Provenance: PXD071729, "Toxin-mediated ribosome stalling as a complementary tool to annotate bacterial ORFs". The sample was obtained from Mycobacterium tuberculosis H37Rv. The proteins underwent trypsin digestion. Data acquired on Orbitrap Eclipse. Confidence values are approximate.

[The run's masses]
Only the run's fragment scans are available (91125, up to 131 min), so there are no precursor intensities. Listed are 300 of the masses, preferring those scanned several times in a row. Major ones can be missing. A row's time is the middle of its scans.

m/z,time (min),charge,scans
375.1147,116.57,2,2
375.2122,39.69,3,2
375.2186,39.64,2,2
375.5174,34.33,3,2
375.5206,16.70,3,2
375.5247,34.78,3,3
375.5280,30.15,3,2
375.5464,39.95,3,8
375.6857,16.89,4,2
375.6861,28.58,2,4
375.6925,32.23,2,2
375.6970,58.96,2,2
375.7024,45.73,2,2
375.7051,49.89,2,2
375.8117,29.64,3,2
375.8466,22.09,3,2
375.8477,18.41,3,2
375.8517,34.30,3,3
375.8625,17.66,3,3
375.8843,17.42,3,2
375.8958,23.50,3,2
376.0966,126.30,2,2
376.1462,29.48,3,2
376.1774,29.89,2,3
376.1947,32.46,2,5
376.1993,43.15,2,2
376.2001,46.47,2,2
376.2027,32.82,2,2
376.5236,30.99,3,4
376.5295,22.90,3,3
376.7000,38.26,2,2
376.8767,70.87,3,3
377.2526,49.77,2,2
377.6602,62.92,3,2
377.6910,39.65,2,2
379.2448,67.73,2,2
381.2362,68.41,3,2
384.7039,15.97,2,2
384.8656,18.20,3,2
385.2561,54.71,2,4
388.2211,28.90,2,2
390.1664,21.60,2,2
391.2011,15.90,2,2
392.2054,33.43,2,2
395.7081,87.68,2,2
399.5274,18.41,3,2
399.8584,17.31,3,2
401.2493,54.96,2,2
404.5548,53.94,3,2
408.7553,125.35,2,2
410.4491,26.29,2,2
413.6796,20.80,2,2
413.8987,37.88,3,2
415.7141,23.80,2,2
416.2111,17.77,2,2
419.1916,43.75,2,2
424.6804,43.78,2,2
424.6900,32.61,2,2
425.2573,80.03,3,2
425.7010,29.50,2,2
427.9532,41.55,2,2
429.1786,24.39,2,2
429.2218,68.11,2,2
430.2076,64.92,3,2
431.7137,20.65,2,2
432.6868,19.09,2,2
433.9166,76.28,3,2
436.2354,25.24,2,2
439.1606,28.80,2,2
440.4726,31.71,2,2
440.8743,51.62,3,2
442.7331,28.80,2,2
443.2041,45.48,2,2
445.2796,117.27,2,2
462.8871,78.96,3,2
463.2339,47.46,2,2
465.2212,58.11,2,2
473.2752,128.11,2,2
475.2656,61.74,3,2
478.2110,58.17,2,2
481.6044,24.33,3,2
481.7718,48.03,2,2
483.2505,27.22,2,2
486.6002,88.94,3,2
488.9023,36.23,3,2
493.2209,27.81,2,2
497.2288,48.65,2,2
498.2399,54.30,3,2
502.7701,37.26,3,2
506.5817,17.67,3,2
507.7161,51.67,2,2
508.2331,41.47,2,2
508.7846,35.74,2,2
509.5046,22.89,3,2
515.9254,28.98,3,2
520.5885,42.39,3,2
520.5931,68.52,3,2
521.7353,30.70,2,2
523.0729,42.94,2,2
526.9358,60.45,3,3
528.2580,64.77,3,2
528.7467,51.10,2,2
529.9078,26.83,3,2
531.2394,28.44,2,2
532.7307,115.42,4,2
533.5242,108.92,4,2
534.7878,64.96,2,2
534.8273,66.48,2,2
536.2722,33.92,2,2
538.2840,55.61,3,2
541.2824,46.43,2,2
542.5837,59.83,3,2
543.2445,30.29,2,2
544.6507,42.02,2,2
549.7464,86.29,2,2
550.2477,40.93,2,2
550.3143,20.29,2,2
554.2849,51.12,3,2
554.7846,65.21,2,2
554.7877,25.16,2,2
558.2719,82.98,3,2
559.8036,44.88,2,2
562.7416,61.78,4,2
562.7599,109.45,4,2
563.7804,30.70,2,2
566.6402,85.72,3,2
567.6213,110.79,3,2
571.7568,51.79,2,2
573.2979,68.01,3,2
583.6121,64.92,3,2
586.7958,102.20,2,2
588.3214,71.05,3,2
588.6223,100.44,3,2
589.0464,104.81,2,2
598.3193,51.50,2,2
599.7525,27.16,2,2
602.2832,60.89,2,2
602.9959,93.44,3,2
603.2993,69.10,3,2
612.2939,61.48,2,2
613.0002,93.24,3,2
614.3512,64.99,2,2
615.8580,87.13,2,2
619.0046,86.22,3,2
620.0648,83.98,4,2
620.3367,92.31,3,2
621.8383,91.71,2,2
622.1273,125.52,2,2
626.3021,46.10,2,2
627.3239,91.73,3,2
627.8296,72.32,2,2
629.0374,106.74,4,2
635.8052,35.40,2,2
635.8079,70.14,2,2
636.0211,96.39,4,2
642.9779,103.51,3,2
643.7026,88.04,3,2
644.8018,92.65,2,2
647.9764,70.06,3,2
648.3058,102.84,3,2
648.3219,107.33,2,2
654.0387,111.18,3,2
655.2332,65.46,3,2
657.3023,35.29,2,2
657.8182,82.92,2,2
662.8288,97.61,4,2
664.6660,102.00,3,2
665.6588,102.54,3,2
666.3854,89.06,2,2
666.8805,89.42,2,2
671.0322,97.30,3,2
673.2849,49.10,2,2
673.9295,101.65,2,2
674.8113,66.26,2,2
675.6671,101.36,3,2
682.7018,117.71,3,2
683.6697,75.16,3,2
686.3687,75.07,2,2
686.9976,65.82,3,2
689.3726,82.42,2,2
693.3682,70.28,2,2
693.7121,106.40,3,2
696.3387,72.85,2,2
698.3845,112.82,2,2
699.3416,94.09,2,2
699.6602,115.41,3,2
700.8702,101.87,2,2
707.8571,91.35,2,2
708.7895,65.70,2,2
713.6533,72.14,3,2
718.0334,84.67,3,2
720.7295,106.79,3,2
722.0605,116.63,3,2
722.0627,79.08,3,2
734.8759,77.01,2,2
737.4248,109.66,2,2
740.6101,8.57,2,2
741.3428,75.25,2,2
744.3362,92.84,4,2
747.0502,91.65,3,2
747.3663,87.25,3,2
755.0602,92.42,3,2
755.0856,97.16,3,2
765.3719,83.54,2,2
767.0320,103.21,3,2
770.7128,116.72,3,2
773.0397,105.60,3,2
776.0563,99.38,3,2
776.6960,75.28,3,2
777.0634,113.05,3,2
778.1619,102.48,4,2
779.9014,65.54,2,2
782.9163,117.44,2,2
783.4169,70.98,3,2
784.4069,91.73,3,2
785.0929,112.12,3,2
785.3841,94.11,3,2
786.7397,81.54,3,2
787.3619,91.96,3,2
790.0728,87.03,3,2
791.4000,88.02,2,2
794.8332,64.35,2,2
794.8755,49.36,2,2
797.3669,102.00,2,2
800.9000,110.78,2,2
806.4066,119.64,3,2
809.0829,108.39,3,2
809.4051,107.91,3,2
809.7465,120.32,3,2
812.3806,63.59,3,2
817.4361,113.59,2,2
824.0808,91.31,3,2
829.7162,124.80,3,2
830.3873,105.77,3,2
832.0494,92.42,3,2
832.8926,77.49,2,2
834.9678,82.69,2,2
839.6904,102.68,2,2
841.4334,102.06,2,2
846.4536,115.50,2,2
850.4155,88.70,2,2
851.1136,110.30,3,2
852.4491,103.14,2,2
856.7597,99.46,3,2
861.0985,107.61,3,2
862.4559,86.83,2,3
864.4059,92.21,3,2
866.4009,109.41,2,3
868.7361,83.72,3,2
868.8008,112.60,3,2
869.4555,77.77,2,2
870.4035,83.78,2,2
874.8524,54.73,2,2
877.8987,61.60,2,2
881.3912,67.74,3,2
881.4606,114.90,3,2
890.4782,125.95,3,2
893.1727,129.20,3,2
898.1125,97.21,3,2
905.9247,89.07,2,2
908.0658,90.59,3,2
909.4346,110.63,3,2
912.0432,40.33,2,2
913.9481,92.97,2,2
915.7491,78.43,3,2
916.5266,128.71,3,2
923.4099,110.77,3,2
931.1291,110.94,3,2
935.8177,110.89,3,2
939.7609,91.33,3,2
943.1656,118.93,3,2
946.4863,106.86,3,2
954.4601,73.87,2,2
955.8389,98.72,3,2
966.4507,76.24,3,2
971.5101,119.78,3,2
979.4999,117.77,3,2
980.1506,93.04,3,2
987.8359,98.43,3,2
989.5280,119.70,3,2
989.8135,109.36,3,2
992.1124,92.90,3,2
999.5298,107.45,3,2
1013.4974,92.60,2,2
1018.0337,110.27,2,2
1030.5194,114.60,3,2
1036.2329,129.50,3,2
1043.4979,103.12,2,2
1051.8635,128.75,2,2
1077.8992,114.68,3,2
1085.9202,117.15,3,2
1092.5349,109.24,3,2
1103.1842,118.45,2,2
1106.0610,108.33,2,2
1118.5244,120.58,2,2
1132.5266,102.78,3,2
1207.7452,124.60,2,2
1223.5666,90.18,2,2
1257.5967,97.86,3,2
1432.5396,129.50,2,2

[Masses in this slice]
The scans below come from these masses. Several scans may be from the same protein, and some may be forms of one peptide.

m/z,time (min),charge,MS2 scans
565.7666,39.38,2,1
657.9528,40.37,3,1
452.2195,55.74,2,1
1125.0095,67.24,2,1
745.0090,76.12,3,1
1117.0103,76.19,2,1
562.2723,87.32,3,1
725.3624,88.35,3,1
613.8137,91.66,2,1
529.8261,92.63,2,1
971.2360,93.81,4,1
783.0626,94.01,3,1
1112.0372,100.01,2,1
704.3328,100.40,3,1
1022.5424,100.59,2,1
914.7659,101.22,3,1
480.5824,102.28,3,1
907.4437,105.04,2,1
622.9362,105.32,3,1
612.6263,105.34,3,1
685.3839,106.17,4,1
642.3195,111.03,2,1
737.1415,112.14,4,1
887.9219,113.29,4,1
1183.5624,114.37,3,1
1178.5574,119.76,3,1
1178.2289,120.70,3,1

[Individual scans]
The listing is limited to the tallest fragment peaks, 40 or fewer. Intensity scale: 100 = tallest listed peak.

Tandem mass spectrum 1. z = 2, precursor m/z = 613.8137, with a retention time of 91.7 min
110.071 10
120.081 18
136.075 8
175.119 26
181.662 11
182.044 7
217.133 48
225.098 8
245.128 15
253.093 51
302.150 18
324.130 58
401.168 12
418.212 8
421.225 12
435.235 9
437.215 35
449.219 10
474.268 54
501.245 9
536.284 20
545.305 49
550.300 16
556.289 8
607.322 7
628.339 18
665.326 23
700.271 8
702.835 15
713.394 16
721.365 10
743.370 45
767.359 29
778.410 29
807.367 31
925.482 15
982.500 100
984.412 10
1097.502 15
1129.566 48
Top candidate: PFGFIETPYR
Certainty: 99%
Competing matches: nothing close
Protein: DNA-directed RNA polymerase subunit beta (rpoB, P9WGY9)
Interpreted peaks:
175.119,y1
435.235,y3
536.284,y4
665.326,y5
778.410,y6
925.482,y7
982.500,y8
1129.566,y9
245.128,b2
302.150,b3
449.219,b4
418.212,y3-NH3
217.133,a2
421.225,a4
120.081,F immonium
136.075,Y immonium

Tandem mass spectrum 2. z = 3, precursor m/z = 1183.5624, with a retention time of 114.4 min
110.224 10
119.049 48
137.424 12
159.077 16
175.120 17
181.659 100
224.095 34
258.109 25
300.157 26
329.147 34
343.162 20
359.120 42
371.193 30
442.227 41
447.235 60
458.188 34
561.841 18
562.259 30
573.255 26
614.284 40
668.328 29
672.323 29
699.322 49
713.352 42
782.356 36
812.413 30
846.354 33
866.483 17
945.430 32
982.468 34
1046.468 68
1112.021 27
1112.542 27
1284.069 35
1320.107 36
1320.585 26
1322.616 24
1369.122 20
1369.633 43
Top candidate: AAIDAGDVVVAEESGVIEEVSADYITVM(+15.99)HDNGTR
Certainty: 90%
Competing matches: nothing close
Protein: DNA-directed RNA polymerase subunit beta (rpoB, P9WGY9)
Interpreted peaks:
175.120,y1
447.235,y4
562.259,y5
699.322,y6
846.354,y7
945.430,y8
1046.468,y9
1322.616,y11
1284.069,y23 2+
1369.122,y25 2+
371.193,b4
442.227,b5
614.284,b7
713.352,b8
812.413,b9
782.356,y7-CH4SO
982.468,y9-CH4SO
159.077,int. SA
300.157,int. AID
343.162,int. AGDV
359.120,int. DAGD
1369.633,y25 2+ 13C

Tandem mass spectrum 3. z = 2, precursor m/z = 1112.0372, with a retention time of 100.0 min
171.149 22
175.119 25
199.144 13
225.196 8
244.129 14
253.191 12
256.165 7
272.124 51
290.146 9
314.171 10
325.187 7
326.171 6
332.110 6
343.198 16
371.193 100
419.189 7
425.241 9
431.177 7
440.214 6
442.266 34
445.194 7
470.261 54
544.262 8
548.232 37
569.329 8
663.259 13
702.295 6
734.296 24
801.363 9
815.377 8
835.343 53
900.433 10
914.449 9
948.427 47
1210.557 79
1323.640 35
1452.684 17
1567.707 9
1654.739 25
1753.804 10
Top candidate: VVDGVVSDEIVYLTADEEDR
Certainty: 50%
Competing matches: VVDGVVSDELVYLTADEEDR (prob. 50%)
Leucine and isoleucine cannot be told apart here.
Protein: DNA-directed RNA polymerase subunit beta (rpoB, P9WGY9)
Interpreted peaks for the first candidate:
175.119,y1
290.146,y2
419.189,y3
548.232,y4
663.259,y5
734.296,y6
835.343,y7
948.427,y8
1210.557,y10
1323.640,y11
1452.684,y12
1567.707,y13
1654.739,y14
1753.804,y15
199.144,b2
314.171,b3
371.193,b4
470.261,b5
569.329,b6
900.433,b9
171.149,a2
343.198,a4
442.266,a5
256.165,int. GVV
272.124,int. VDG
332.110,int. SDE
431.177,int. VSDE
445.194,int. SDEI

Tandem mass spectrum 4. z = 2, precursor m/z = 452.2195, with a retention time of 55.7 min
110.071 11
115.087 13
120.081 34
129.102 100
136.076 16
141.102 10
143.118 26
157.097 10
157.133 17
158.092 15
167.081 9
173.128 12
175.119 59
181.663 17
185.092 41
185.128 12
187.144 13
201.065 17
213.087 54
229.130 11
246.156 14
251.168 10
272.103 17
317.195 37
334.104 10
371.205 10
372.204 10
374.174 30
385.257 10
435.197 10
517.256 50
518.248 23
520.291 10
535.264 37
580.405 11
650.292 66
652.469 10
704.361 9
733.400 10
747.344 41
Top candidate: GVPDW(+31.99)AAR
Certainty: 90%
Competing matches: nothing close
Protein: DNA-directed RNA polymerase subunit beta (rpoB, P9WGY9)
Interpreted peaks:
175.119,y1
246.156,y2
317.195,y3
535.264,y4
650.292,y5
747.344,y6
374.174,y6 2+
157.097,b2
158.092,y1-NH3
229.130,y2-NH3
517.256,y4-H2O
129.102,a2
185.092,int. PD-CO
213.087,int. PD
334.104,int. DW(+31.99)

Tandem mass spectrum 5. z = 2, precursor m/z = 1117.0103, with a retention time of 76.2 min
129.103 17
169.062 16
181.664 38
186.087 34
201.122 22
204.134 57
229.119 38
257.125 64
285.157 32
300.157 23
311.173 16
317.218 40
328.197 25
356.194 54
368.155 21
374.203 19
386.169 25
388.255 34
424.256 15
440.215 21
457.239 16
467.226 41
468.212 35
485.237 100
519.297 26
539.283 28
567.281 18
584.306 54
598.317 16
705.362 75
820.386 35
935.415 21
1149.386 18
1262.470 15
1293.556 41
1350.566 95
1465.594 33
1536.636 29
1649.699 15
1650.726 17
Top candidate: VEAGQVIADGPC(+57.02)TDDGEMALGK
Certainty: 99%
Competing matches: nothing close
Protein: DNA-directed RNA polymerase subunit beta (rpoB, P9WGY9)
Interpreted peaks:
204.134,y2
317.218,y3
388.255,y4
519.297,y5
705.362,y7
820.386,y8
935.415,y9
1293.556,y12
1350.566,y13
1465.594,y14
1536.636,y15
229.119,b2
300.157,b3
485.237,b5
584.306,b6
129.103,y1-H2O
467.226,b5-H2O
468.212,b5-NH3
567.281,b6-NH3
201.122,a2
457.239,a5
186.087,int. GQ
257.125,int. AGQ
285.157,int. GQV
356.194,int. AGQV
386.169,int. EAGQ

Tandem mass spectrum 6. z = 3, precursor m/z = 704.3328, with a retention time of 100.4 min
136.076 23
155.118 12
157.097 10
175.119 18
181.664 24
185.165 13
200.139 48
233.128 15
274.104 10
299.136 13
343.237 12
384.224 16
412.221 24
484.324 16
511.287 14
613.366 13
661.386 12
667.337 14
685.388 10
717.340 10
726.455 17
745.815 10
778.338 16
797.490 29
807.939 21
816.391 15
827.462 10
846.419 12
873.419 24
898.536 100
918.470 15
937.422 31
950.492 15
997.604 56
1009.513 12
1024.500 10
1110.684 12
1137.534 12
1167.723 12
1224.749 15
Top candidate: SGEPFPYPVTVGYM(+15.99)YIM(+15.99)K
Certainty: 90%
Competing matches: nothing close
Protein: DNA-directed RNA polymerase subunit beta (rpoB, P9WGY9)
Interpreted peaks:
717.340,y5
937.422,y7
1137.534,y9
667.337,y11 2+
274.104,b3
778.338,b7
343.237,y3-CH4SO
873.419,y7-CH4SO
136.076,Y immonium

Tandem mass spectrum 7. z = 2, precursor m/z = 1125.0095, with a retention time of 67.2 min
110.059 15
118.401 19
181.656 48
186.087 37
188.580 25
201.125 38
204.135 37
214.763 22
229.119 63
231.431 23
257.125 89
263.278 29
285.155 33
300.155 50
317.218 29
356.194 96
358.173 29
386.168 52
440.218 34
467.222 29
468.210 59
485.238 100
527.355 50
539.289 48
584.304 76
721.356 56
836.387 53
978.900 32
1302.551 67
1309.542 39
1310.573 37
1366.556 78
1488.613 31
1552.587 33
Relative to scan 5, the neutral mass is about 16.00 Da heavier. The peaks in common include scan 5's b2, b3, b5, b6, y2 and y3. Moved by the same mass: scan 5's y7 to 721.356, y8 to 836.387, y12 to 1309.542, y13 to 1366.556.
Top candidate: VEAGQVIADGPC(+57.02)TDDGEM(+15.99)ALGK
Certainty: 90%
Competing matches: nothing close
Protein: DNA-directed RNA polymerase subunit beta (rpoB, P9WGY9)
Interpreted peaks:
204.135,y2
317.218,y3
721.356,y7
836.387,y8
1309.542,y12
1366.556,y13
229.119,b2
300.155,b3
485.238,b5
584.304,b6
467.222,b5-H2O
468.210,b5-NH3
201.125,a2
186.087,int. GQ
257.125,int. AGQ
285.155,int. GQV
356.194,int. AGQV
386.168,int. EAGQ

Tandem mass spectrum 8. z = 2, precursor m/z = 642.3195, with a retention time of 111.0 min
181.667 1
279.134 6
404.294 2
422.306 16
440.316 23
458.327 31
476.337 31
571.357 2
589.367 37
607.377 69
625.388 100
Top candidate: VNPFGFIETPY
Certainty: 60%
Competing matches: nothing close
Protein: DNA-directed RNA polymerase subunit beta (rpoB, P9WGY9), if the peptide is right
Interpreted peaks:
279.134,y2

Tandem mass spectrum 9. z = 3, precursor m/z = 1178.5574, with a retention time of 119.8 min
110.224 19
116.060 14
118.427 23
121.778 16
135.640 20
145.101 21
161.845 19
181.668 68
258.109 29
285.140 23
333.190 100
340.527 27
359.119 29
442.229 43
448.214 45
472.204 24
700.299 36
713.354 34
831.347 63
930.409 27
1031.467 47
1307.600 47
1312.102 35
Against scan 2, the neutral mass is about 15.02 Da lighter. The peaks in common include scan 2's b5 and b8. Moved by the same mass: that scan's y7 to 831.347, y8 to 930.409, y9 to 1031.467, y11 to 1307.600.
Top candidate: AAIDAGDVVVAEESGVIEEVSADYITVMHDN(+0.98)GTR
Certainty: 90%
Competing matches: nothing close
Protein: DNA-directed RNA polymerase subunit beta (rpoB, P9WGY9)
Interpreted peaks:
333.190,y3
448.214,y4
700.299,y6
831.347,y7
930.409,y8
1031.467,y9
1307.600,y11
1312.102,y24 2+
442.229,b5
713.354,b8
359.119,int. DAGD

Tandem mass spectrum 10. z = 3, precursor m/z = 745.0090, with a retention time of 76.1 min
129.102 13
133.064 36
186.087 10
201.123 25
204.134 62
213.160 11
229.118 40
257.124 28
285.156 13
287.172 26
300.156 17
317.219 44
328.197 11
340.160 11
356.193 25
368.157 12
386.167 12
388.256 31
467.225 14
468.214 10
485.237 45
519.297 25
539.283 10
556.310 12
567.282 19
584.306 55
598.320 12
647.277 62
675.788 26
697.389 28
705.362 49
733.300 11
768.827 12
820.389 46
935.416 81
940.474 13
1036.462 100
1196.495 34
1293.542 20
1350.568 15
Same neutral mass as scan 5, at another charge and at about the same time. Shared peaks include scan 5's y3, y4, y5, y7, y8, y9, y12 and y13.
Top candidate: VEAGQVIADGPC(+57.02)TDDGEMALGK
Certainty: 99%
Competing matches: nothing close
Protein: DNA-directed RNA polymerase subunit beta (rpoB, P9WGY9)
Interpreted peaks:
204.134,y2
317.219,y3
388.256,y4
519.297,y5
705.362,y7
820.389,y8
935.416,y9
468.214,y9 2+
1036.462,y10
1196.495,y11
1293.542,y12
647.277,y12 2+
1350.568,y13
675.788,y13 2+
733.300,y14 2+
768.827,y15 2+
229.118,b2
300.156,b3
485.237,b5
584.306,b6
697.389,b7
940.474,b10
129.102,y1-H2O
467.225,b5-H2O
567.282,b6-NH3
201.123,a2
556.310,a6
186.087,int. GQ
213.160,int. VI
257.124,int. AGQ
285.156,int. GQV
356.193,int. AGQV
386.167,int. EAGQ

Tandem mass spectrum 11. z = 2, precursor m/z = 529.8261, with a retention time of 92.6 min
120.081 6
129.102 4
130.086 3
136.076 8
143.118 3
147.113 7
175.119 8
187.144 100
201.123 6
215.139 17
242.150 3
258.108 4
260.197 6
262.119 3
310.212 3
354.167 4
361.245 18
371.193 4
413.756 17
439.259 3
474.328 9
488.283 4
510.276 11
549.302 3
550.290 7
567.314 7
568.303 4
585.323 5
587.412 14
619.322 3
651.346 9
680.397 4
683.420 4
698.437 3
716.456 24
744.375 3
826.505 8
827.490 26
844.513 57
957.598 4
Top candidate: TLQELLTIK
Certainty: 99%
Competing matches: nothing close
Protein: DNA-directed RNA polymerase subunit beta (rpoB, P9WGY9)
Interpreted peaks:
147.113,y1
260.197,y2
361.245,y3
474.328,y4
587.412,y5
716.456,y6
844.513,y7
957.598,y8
215.139,b2
585.323,b5
129.102,y1-H2O
130.086,y1-NH3
826.505,y7-H2O
827.490,y7-NH3
413.756,y7-H2O 2+
567.314,b5-H2O
568.303,b5-NH3
680.397,b6-H2O
187.144,a2
242.150,int. LQ
258.108,int. QE
371.193,int. LQE

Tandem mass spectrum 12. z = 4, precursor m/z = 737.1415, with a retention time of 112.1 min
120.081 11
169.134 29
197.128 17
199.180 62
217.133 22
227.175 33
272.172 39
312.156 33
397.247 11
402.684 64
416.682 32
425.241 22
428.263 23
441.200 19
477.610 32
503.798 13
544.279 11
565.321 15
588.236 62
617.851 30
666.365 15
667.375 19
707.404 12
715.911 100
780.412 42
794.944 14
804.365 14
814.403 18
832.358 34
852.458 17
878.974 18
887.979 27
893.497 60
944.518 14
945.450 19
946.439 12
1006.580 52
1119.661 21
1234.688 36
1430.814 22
Top candidate: ILPVEDM(+15.99)PFLADGTPVDIILNTHGVPR
Certainty: 99%
Competing matches: nothing close
Protein: DNA-directed RNA polymerase subunit beta (rpoB, P9WGY9)
Interpreted peaks:
272.172,y2
428.263,y4
565.321,y5
666.365,y6
780.412,y7
893.497,y8
1006.580,y9
503.798,y9 2+
1119.661,y10
1234.688,y11
617.851,y11 2+
1430.814,y13
715.911,y13 2+
477.610,y13 3+
794.944,y15 2+
852.458,y16 2+
887.979,y17 2+
944.518,y18 2+
227.175,b2
814.403,b7
707.404,y13-NH3 2+
878.974,y17-H2O 2+
199.180,a2
169.134,int. PV-CO
197.128,int. PV
312.156,int. PVD
425.241,int. PVDI
441.200,int. PVED
544.279,int. PFLAD
588.236,int. PVEDM(+15.99)
120.081,F immonium

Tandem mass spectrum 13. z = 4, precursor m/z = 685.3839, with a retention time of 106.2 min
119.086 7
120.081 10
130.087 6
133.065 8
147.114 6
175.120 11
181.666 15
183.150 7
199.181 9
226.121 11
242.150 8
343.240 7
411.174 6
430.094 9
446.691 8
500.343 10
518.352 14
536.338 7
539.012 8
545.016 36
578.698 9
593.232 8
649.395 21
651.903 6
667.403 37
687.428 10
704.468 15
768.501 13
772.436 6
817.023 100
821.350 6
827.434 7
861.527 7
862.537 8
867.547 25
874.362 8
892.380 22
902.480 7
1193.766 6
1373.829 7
Top candidate: M(+15.99)TTQDVEAITPQTLINIRPVVAAIK
Certainty: 90%
Competing matches: nothing close
Protein: DNA-directed RNA polymerase subunit beta (rpoB, P9WGY9)
Interpreted peaks:
147.114,y1
1193.766,y11
704.468,y13 2+
768.501,y14 2+
817.023,y15 2+
545.016,y15 3+
867.547,y16 2+
578.698,y16 3+
593.232,b5
821.350,b7
892.380,b8
130.087,y1-NH3
874.362,b8-H2O
226.121,int. PQ

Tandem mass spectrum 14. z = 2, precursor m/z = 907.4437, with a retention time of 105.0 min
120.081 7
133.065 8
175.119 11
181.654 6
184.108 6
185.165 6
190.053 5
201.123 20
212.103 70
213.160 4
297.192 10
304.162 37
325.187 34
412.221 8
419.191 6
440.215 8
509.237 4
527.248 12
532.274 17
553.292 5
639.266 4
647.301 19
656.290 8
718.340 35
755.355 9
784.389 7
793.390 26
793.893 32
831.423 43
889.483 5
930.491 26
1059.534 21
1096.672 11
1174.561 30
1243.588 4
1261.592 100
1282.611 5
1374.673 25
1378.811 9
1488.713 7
Top candidate: DIPNISDEVLADLDER
Certainty: 99%
Competing matches: nothing close
Protein: DNA-directed RNA polymerase subunit beta (rpoB, P9WGY9)
Interpreted peaks:
175.119,y1
304.162,y2
419.191,y3
532.274,y4
647.301,y5
718.340,y6
831.423,y7
930.491,y8
1059.534,y9
1174.561,y10
1261.592,y11
1374.673,y12
1488.713,y13
793.390,y14 2+
440.215,b4
755.355,b7
1282.611,b12
1243.588,y11-H2O
784.389,y14-H2O 2+
201.123,a2
412.221,a4
184.108,int. PN-CO
185.165,int. VL-CO
212.103,int. PN
213.160,int. VL
325.187,int. IPN
527.248,int. PNISD
656.290,int. PNISDE
793.893,y14 2+ 13C

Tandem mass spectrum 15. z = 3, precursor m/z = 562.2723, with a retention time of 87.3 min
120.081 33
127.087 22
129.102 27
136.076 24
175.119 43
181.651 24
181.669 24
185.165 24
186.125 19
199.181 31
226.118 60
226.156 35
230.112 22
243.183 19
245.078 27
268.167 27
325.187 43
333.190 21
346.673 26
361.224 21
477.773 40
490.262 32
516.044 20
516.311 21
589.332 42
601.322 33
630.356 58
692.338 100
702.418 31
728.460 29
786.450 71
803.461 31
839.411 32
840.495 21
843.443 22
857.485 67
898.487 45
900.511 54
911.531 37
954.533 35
Top candidate: EDEDELPAGVNELVR
Certainty: 99%
Competing matches: nothing close
Protein: DNA-directed RNA polymerase subunit beta (rpoB, P9WGY9)
Interpreted peaks:
175.119,y1
516.311,y4
630.356,y5
786.450,y7
857.485,y8
954.533,y9
477.773,y9 2+
245.078,b2
226.118,int. PAG
325.187,int. PAGV

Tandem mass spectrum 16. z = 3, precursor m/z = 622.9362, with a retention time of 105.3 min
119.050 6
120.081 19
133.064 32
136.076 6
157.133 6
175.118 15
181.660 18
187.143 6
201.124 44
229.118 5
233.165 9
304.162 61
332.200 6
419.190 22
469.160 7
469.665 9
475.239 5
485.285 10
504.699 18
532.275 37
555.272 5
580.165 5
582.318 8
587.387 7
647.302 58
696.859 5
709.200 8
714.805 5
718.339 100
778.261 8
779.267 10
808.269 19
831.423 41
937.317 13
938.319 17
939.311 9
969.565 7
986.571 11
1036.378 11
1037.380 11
Relative to scan 14, this peptide measures about 52.91 Da heavier. Shared peaks include that scan's y1, y2, y3, y4, y5, y6 and y7. Moved by the same mass: that scan's b7 to 808.269.
Top candidate: DIPNISDEVLADLDER with an iron(III) ion in place of three protons (+52.911 Da) (unlocalised)
Certainty: 90%
Competing matches: nothing close
Protein: DNA-directed RNA polymerase subunit beta (rpoB, P9WGY9)
Interpreted peaks:
175.118,y1
304.162,y2
419.190,y3
532.275,y4
647.302,y5
718.339,y6
831.423,y7
229.118,b2
808.269,b7
937.317,b8
1036.378,b9
201.124,a2
709.200,int. PNISD(+52.91)E
1037.380,b9 13C

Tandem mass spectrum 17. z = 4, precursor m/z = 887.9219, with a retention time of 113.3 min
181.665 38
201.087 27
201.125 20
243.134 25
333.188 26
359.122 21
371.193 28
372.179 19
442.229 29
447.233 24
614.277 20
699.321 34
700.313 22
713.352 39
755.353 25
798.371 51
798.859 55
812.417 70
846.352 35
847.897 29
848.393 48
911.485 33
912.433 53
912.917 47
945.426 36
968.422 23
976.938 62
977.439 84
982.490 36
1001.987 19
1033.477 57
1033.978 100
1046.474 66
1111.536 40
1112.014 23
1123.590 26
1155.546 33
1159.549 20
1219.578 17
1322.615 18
Same neutral mass as scan 2, in a different charge state. The peaks in common include scan 2's b8, b9, y4, y6, y7, y8, y9 and y11.
Top candidate: AAIDAGDVVVAEESGVIEEVSADYITVM(+15.99)HDNGTR
Certainty: 99%
Competing matches: nothing close
Protein: DNA-directed RNA polymerase subunit beta (rpoB, P9WGY9)
Interpreted peaks:
333.188,y3
447.233,y4
699.321,y6
846.352,y7
945.426,y8
1046.474,y9
1159.549,y10
1322.615,y11
798.371,y14 2+
847.897,y15 2+
912.433,y16 2+
976.938,y17 2+
1033.477,y18 2+
1111.536,y20 2+
1219.578,y22 2+
371.193,b4
442.229,b5
614.277,b7
713.352,b8
812.417,b9
911.485,b10
968.422,y17-NH3 2+
201.087,int. AE
201.125,int. TV
243.134,int. IE
359.122,int. DAGD
372.179,int. IEE
848.393,y15 2+ 13C
977.439,y17 2+ 13C
1033.978,y18 2+ 13C

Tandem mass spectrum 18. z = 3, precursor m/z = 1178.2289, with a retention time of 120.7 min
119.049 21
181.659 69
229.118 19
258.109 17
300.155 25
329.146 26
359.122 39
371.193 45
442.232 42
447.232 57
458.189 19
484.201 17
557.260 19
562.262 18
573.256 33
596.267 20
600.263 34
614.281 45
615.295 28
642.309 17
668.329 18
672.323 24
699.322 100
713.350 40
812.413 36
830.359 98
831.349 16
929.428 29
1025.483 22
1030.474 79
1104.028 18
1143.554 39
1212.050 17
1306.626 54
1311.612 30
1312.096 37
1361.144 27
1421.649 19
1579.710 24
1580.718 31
Compared with scan 9, the neutral mass is about 0.99 Da lighter. Shared peaks include that scan's b5 and b8. Moved by the same mass: that scan's y4 to 447.232, y6 to 699.322, y7 to 830.359, y8 to 929.428, y9 to 1030.474.
Top candidate: AAIDAGDVVVAEESGVIEEVSADYITVMHDNGTR
Certainty: 98%
Competing matches: nothing close
Protein: DNA-directed RNA polymerase subunit beta (rpoB, P9WGY9)
Interpreted peaks:
447.232,y4
562.262,y5
699.322,y6
830.359,y7
929.428,y8
1030.474,y9
1143.554,y10
1306.626,y11
1421.649,y12
1579.710,y14
1025.483,y18 2+
1311.612,y24 2+
1361.144,y25 2+
371.193,b4
442.232,b5
614.281,b7
713.350,b8
812.413,b9
596.267,b7-H2O
229.118,int. ID
300.155,int. AID
359.122,int. DAGD
1580.718,y14 13C

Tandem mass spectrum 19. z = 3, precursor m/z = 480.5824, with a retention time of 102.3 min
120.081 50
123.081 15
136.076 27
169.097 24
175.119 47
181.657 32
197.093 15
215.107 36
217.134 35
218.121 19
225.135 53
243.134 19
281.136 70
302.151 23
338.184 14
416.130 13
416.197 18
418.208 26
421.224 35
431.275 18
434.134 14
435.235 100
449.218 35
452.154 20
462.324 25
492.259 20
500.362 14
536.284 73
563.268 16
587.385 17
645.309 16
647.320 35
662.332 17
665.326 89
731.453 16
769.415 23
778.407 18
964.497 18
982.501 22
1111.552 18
Compared with scan 1, this peptide measures about 213.11 Da heavier. Shared peaks include scan 1's y1, y3, y4, y5, y6 and y8. Moved by the same mass: scan 1's b4 to 662.332 (b6 here).
Top candidate: VNPFGFIETPYR
Certainty: 99%
Competing matches: nothing close
Protein: DNA-directed RNA polymerase subunit beta (rpoB, P9WGY9)
Interpreted peaks:
175.119,y1
338.184,y2
435.235,y3
218.121,y3 2+
536.284,y4
665.326,y5
778.407,y6
982.501,y8
662.332,b6
418.208,y3-NH3
647.320,y5-H2O
964.497,y8-H2O
1111.552,y9-H2O
197.093,b2-NH3
645.309,b6-NH3
243.134,int. IE
302.151,int. PFG
449.218,int. PFGF
120.081,F immonium
136.076,Y immonium

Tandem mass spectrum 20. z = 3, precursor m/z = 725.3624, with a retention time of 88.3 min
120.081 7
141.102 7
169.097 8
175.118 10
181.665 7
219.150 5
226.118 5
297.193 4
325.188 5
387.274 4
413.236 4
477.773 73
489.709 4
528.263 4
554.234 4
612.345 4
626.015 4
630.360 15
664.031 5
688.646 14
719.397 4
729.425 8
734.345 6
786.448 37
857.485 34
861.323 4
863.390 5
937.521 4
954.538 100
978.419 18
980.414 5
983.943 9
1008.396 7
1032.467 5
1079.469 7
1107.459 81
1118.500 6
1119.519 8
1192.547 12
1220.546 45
Against scan 15, the neutral mass is about 489.27 Da heavier. Shared peaks include that scan's y1, y5, y7, y8, y9 and y9 2+. Shifted by that mass: scan 15's b2 to 734.345 (b6 here).
Top candidate: VFSREDEDELPAGVNELVR
Certainty: 99%
Competing matches: nothing close
Protein: DNA-directed RNA polymerase subunit beta (rpoB, P9WGY9)
Interpreted peaks:
175.118,y1
387.274,y3
630.360,y5
729.425,y6
786.448,y7
857.485,y8
954.538,y9
477.773,y9 2+
734.345,b6
863.390,b7
978.419,b8
489.709,b8 2+
1107.459,b9
554.234,b9 2+
1220.546,b10
612.345,y5-H2O
937.521,y9-NH3
219.150,a2
1079.469,a9
1192.547,a10
141.102,int. PA-CO
169.097,int. PA
226.118,int. PAG
325.188,int. PAGV
120.081,F immonium

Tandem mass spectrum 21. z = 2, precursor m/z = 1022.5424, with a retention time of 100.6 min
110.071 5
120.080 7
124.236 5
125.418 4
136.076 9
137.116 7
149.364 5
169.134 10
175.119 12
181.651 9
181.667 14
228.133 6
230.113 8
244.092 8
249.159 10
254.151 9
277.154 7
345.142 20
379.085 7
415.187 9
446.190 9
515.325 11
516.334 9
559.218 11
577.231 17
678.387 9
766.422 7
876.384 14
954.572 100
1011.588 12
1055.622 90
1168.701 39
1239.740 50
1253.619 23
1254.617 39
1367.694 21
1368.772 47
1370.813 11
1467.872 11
Top candidate: MTTQDVEAITPQTLINIR
Certainty: 90%
Competing matches: nothing close
Protein: DNA-directed RNA polymerase subunit beta (rpoB, P9WGY9)
Interpreted peaks:
175.119,y1
515.325,y4
954.572,y8
1055.622,y9
1168.701,y10
1239.740,y11
1368.772,y12
1467.872,y13
577.231,b5
876.384,b8
559.218,b5-H2O
228.133,int. IN
230.113,int. TQ
244.092,int. QD
345.142,int. TQD
446.190,int. TTQD

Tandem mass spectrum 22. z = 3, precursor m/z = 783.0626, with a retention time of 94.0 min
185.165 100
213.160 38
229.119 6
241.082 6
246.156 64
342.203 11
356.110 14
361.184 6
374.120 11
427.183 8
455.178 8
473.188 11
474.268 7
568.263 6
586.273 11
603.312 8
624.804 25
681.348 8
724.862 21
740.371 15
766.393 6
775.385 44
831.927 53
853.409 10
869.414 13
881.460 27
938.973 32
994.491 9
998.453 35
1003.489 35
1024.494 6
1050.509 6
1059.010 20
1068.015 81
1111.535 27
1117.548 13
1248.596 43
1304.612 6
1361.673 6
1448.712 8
Top candidate: LVEEDVLTSIHIEEHEIDAR
Certainty: 99%
Competing matches: nothing close
Protein: DNA-directed RNA polymerase subunit beta (rpoB, P9WGY9)
Interpreted peaks:
246.156,y2
361.184,y3
474.268,y4
603.312,y5
740.371,y6
869.414,y7
998.453,y8
1111.535,y9
1248.596,y10
624.804,y10 2+
1361.673,y11
681.348,y11 2+
1448.712,y12
724.862,y12 2+
775.385,y13 2+
831.927,y14 2+
881.460,y15 2+
938.973,y16 2+
1003.489,y17 2+
1068.015,y18 2+
1117.548,y19 2+
213.160,b2
342.203,b3
586.273,b5
994.491,y17-H2O 2+
1059.010,y18-H2O 2+
568.263,b5-H2O
185.165,a2
229.119,int. VE
356.110,int. EED-H2O
374.120,int. EED
473.188,int. VEED

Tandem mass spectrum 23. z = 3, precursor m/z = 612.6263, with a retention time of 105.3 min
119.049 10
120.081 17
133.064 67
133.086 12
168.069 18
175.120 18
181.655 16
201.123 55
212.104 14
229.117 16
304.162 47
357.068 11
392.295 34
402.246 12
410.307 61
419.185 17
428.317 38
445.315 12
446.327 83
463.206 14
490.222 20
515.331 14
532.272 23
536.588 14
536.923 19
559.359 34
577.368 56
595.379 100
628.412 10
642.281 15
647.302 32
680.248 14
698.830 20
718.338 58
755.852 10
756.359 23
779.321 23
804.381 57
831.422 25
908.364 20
Relative to scan 14, this peptide measures about 21.98 Da heavier. Shared peaks include scan 14's y1, y2, y3, y4, y5, y6 and y7. Shifted by that mass, divided by the ion's charge: scan 14's y14 2+ to 804.381.
Top candidate: DIPNISDEVLADLDER with a sodium ion in place of a proton (+21.982 Da) (unlocalised)
Certainty: 90%
Competing matches: nothing close
Protein: DNA-directed RNA polymerase subunit beta (rpoB, P9WGY9)
Interpreted peaks:
175.120,y1
304.162,y2
419.185,y3
532.272,y4
647.302,y5
718.338,y6
831.422,y7
642.281,y11 2+
698.830,y12 2+
755.852,y13 2+
804.381,y14 2+
536.588,y14 3+
229.117,b2
201.123,a2
536.923,y14 3+ 13C

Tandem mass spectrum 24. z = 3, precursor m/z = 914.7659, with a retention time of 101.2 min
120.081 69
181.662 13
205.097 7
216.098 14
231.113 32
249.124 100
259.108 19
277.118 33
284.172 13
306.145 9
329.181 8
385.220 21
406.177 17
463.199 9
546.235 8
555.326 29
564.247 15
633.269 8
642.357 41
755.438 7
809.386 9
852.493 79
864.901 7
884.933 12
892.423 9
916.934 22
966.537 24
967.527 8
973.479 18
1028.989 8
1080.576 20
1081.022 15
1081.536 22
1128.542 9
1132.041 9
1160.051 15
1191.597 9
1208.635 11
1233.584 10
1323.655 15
Top candidate: EFFGTSQLSQFM(+15.99)DQNNPLSGLTHK
Certainty: 99%
Competing matches: nothing close
Protein: DNA-directed RNA polymerase subunit beta (rpoB, P9WGY9)
Interpreted peaks:
284.172,y2
385.220,y3
555.326,y5
642.357,y6
755.438,y7
852.493,y8
966.537,y9
1080.576,y10
1208.635,y11
1323.655,y12
809.386,y14 2+
916.934,y16 2+
973.479,y17 2+
1081.022,y19 2+
1160.051,y21 2+
1233.584,y22 2+
277.118,b2
1191.597,y11-NH3
864.901,y15-NH3 2+
884.933,y16-CH4SO 2+
1028.989,y18-NH3 2+
259.108,b2-H2O
406.177,b3-H2O
463.199,b4-H2O
564.247,b5-H2O
892.423,b8-H2O
249.124,a2
205.097,int. FG
216.098,int. SQ
306.145,int. FGT
329.181,int. SQL
120.081,F immonium

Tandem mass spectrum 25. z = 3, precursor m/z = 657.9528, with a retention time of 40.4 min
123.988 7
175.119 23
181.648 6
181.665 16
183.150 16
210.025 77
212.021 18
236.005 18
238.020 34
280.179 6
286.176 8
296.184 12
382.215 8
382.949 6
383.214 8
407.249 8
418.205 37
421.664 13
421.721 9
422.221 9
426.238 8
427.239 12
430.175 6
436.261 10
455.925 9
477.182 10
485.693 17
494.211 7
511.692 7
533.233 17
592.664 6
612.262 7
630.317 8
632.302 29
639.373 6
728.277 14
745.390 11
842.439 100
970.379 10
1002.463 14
Top candidate: SNHGTC(+57.02)ANQC(+57.02)PIVDAGDR
Certainty: 99%
Competing matches: nothing close
Protein: DNA-directed RNA polymerase subunit beta (rpoB, P9WGY9)
Interpreted peaks:
175.119,y1
418.205,y4
533.233,y5
632.302,y6
745.390,y7
842.439,y8
421.721,y8 2+
1002.463,y9
728.277,b7
421.664,b8 2+
970.379,b9
485.693,b9 2+
477.182,b9-NH3 2+
422.221,y8 2+ 13C

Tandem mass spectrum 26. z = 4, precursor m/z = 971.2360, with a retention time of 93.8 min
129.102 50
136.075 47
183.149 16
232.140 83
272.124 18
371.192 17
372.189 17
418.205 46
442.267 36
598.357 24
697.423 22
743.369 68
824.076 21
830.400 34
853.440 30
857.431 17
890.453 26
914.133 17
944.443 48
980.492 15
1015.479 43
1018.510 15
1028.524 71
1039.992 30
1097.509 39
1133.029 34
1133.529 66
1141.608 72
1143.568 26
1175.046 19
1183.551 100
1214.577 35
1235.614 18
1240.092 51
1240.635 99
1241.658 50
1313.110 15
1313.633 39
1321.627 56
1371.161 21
Top candidate: KVVDGVVSDEIVYLTADEEDRHVVAQANSPIDADGR
Certainty: 99%
Competing matches: nothing close
Protein: DNA-directed RNA polymerase subunit beta (rpoB, P9WGY9)
Interpreted peaks:
232.140,y2
418.205,y4
743.369,y7
372.189,y7 2+
830.400,y8
944.443,y9
1015.479,y10
1214.577,y12
1313.633,y13
853.440,y16 2+
1039.992,y19 2+
1097.509,y20 2+
1133.029,y21 2+
1183.551,y22 2+
1240.092,y23 2+
1321.627,y24 2+
1371.161,y25 2+
442.267,b4
598.357,b6
697.423,b7
1028.524,b10
1141.608,b11
1235.614,b22 2+
824.076,b22 3+
1175.046,y22-NH3 2+
1313.110,y24-NH3 2+
272.124,int. VDG
371.192,int. VVDG
136.075,Y immonium
1133.529,y21 2+ 13C

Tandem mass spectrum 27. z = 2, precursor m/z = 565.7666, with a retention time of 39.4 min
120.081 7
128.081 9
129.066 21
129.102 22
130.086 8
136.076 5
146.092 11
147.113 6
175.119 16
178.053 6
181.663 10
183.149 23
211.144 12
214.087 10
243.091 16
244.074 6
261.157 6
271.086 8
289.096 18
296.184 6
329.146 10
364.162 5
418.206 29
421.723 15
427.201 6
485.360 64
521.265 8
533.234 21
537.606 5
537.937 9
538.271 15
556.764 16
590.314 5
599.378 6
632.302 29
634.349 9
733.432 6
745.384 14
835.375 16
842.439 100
Relative to scan 25, this peptide measures about 841.32 Da lighter. The peaks in common include that scan's y1, y4, y5, y6, y7, y8 and y8 2+.
Top candidate: QC(+57.02)PIVDAGDR
Certainty: 99%
Competing matches: nothing close
Protein: DNA-directed RNA polymerase subunit beta (rpoB, P9WGY9)
Interpreted peaks:
175.119,y1
418.206,y4
533.234,y5
632.302,y6
745.384,y7
842.439,y8
421.723,y8 2+
289.096,b2
271.086,b2-H2O
556.764,prec-H2O 2+
129.066,int. AG
183.149,int. PI-CO
211.144,int. PI

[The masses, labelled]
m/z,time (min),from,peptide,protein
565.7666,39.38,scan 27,QC(+57.02)PIVDAGDR,rpoB
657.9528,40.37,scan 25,SNHGTC(+57.02)ANQC(+57.02)PIVDAGDR,rpoB
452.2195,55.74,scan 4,GVPDW(+31.99)AAR,rpoB
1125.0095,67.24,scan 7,VEAGQVIADGPC(+57.02)TDDGEM(+15.99)ALGK,rpoB
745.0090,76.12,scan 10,VEAGQVIADGPC(+57.02)TDDGEMALGK,rpoB
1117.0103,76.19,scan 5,VEAGQVIADGPC(+57.02)TDDGEMALGK,rpoB
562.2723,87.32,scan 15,EDEDELPAGVNELVR,rpoB
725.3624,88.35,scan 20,VFSREDEDELPAGVNELVR,rpoB
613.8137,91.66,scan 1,PFGFIETPYR,rpoB
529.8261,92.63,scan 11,TLQELLTIK,rpoB
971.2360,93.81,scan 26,KVVDGVVSDEIVYLTADEEDRHVVAQANSPIDADGR,rpoB
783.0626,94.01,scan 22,LVEEDVLTSIHIEEHEIDAR,rpoB
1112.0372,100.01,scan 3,VVDGVVSDEIVYLTADEEDR (I or L uncertain),rpoB
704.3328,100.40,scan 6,SGEPFPYPVTVGYM(+15.99)YIM(+15.99)K,rpoB
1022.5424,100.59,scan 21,MTTQDVEAITPQTLINIR,rpoB
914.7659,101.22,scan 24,EFFGTSQLSQFM(+15.99)DQNNPLSGLTHK,rpoB
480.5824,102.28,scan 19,VNPFGFIETPYR,rpoB
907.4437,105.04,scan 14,DIPNISDEVLADLDER,rpoB
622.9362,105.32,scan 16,"DIPNISDEVLADLDER, carrying an iron(III) ion in place of three protons (+52.911 Da) at an undetermined site",rpoB
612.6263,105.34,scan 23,"DIPNISDEVLADLDER plus a sodium ion in place of a proton (+21.982 Da), site not determined",rpoB
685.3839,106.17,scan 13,M(+15.99)TTQDVEAITPQTLINIRPVVAAIK,rpoB
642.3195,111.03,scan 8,VNPFGFIETPY (uncertain),"rpoB, if the peptide is right"
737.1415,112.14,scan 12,ILPVEDM(+15.99)PFLADGTPVDIILNTHGVPR,rpoB
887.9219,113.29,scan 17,AAIDAGDVVVAEESGVIEEVSADYITVM(+15.99)HDNGTR,rpoB
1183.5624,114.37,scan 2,AAIDAGDVVVAEESGVIEEVSADYITVM(+15.99)HDNGTR,rpoB
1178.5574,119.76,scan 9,AAIDAGDVVVAEESGVIEEVSADYITVMHDN(+0.98)GTR,rpoB
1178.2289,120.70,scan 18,AAIDAGDVVVAEESGVIEEVSADYITVMHDNGTR,rpoB

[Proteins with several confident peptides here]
- Scans 1, 2, 3, 4, 5, 6, 7, 9, 10, 11, 12, 13, 14, 15, 16, 17, 18, 19, 20, 21, 22, 23, 24, 25, 26 and 27: 19 peptides of DNA-directed RNA polymerase subunit beta (rpoB, P9WGY9). These scans cover residues 404-452, 506-553, 634-667, 678-717, 741-760, 772-787, 852-870, 898-924, 951-958, 1015-1032 and 1084-1092 of its 1178 residues. Scan 8 may belong here too.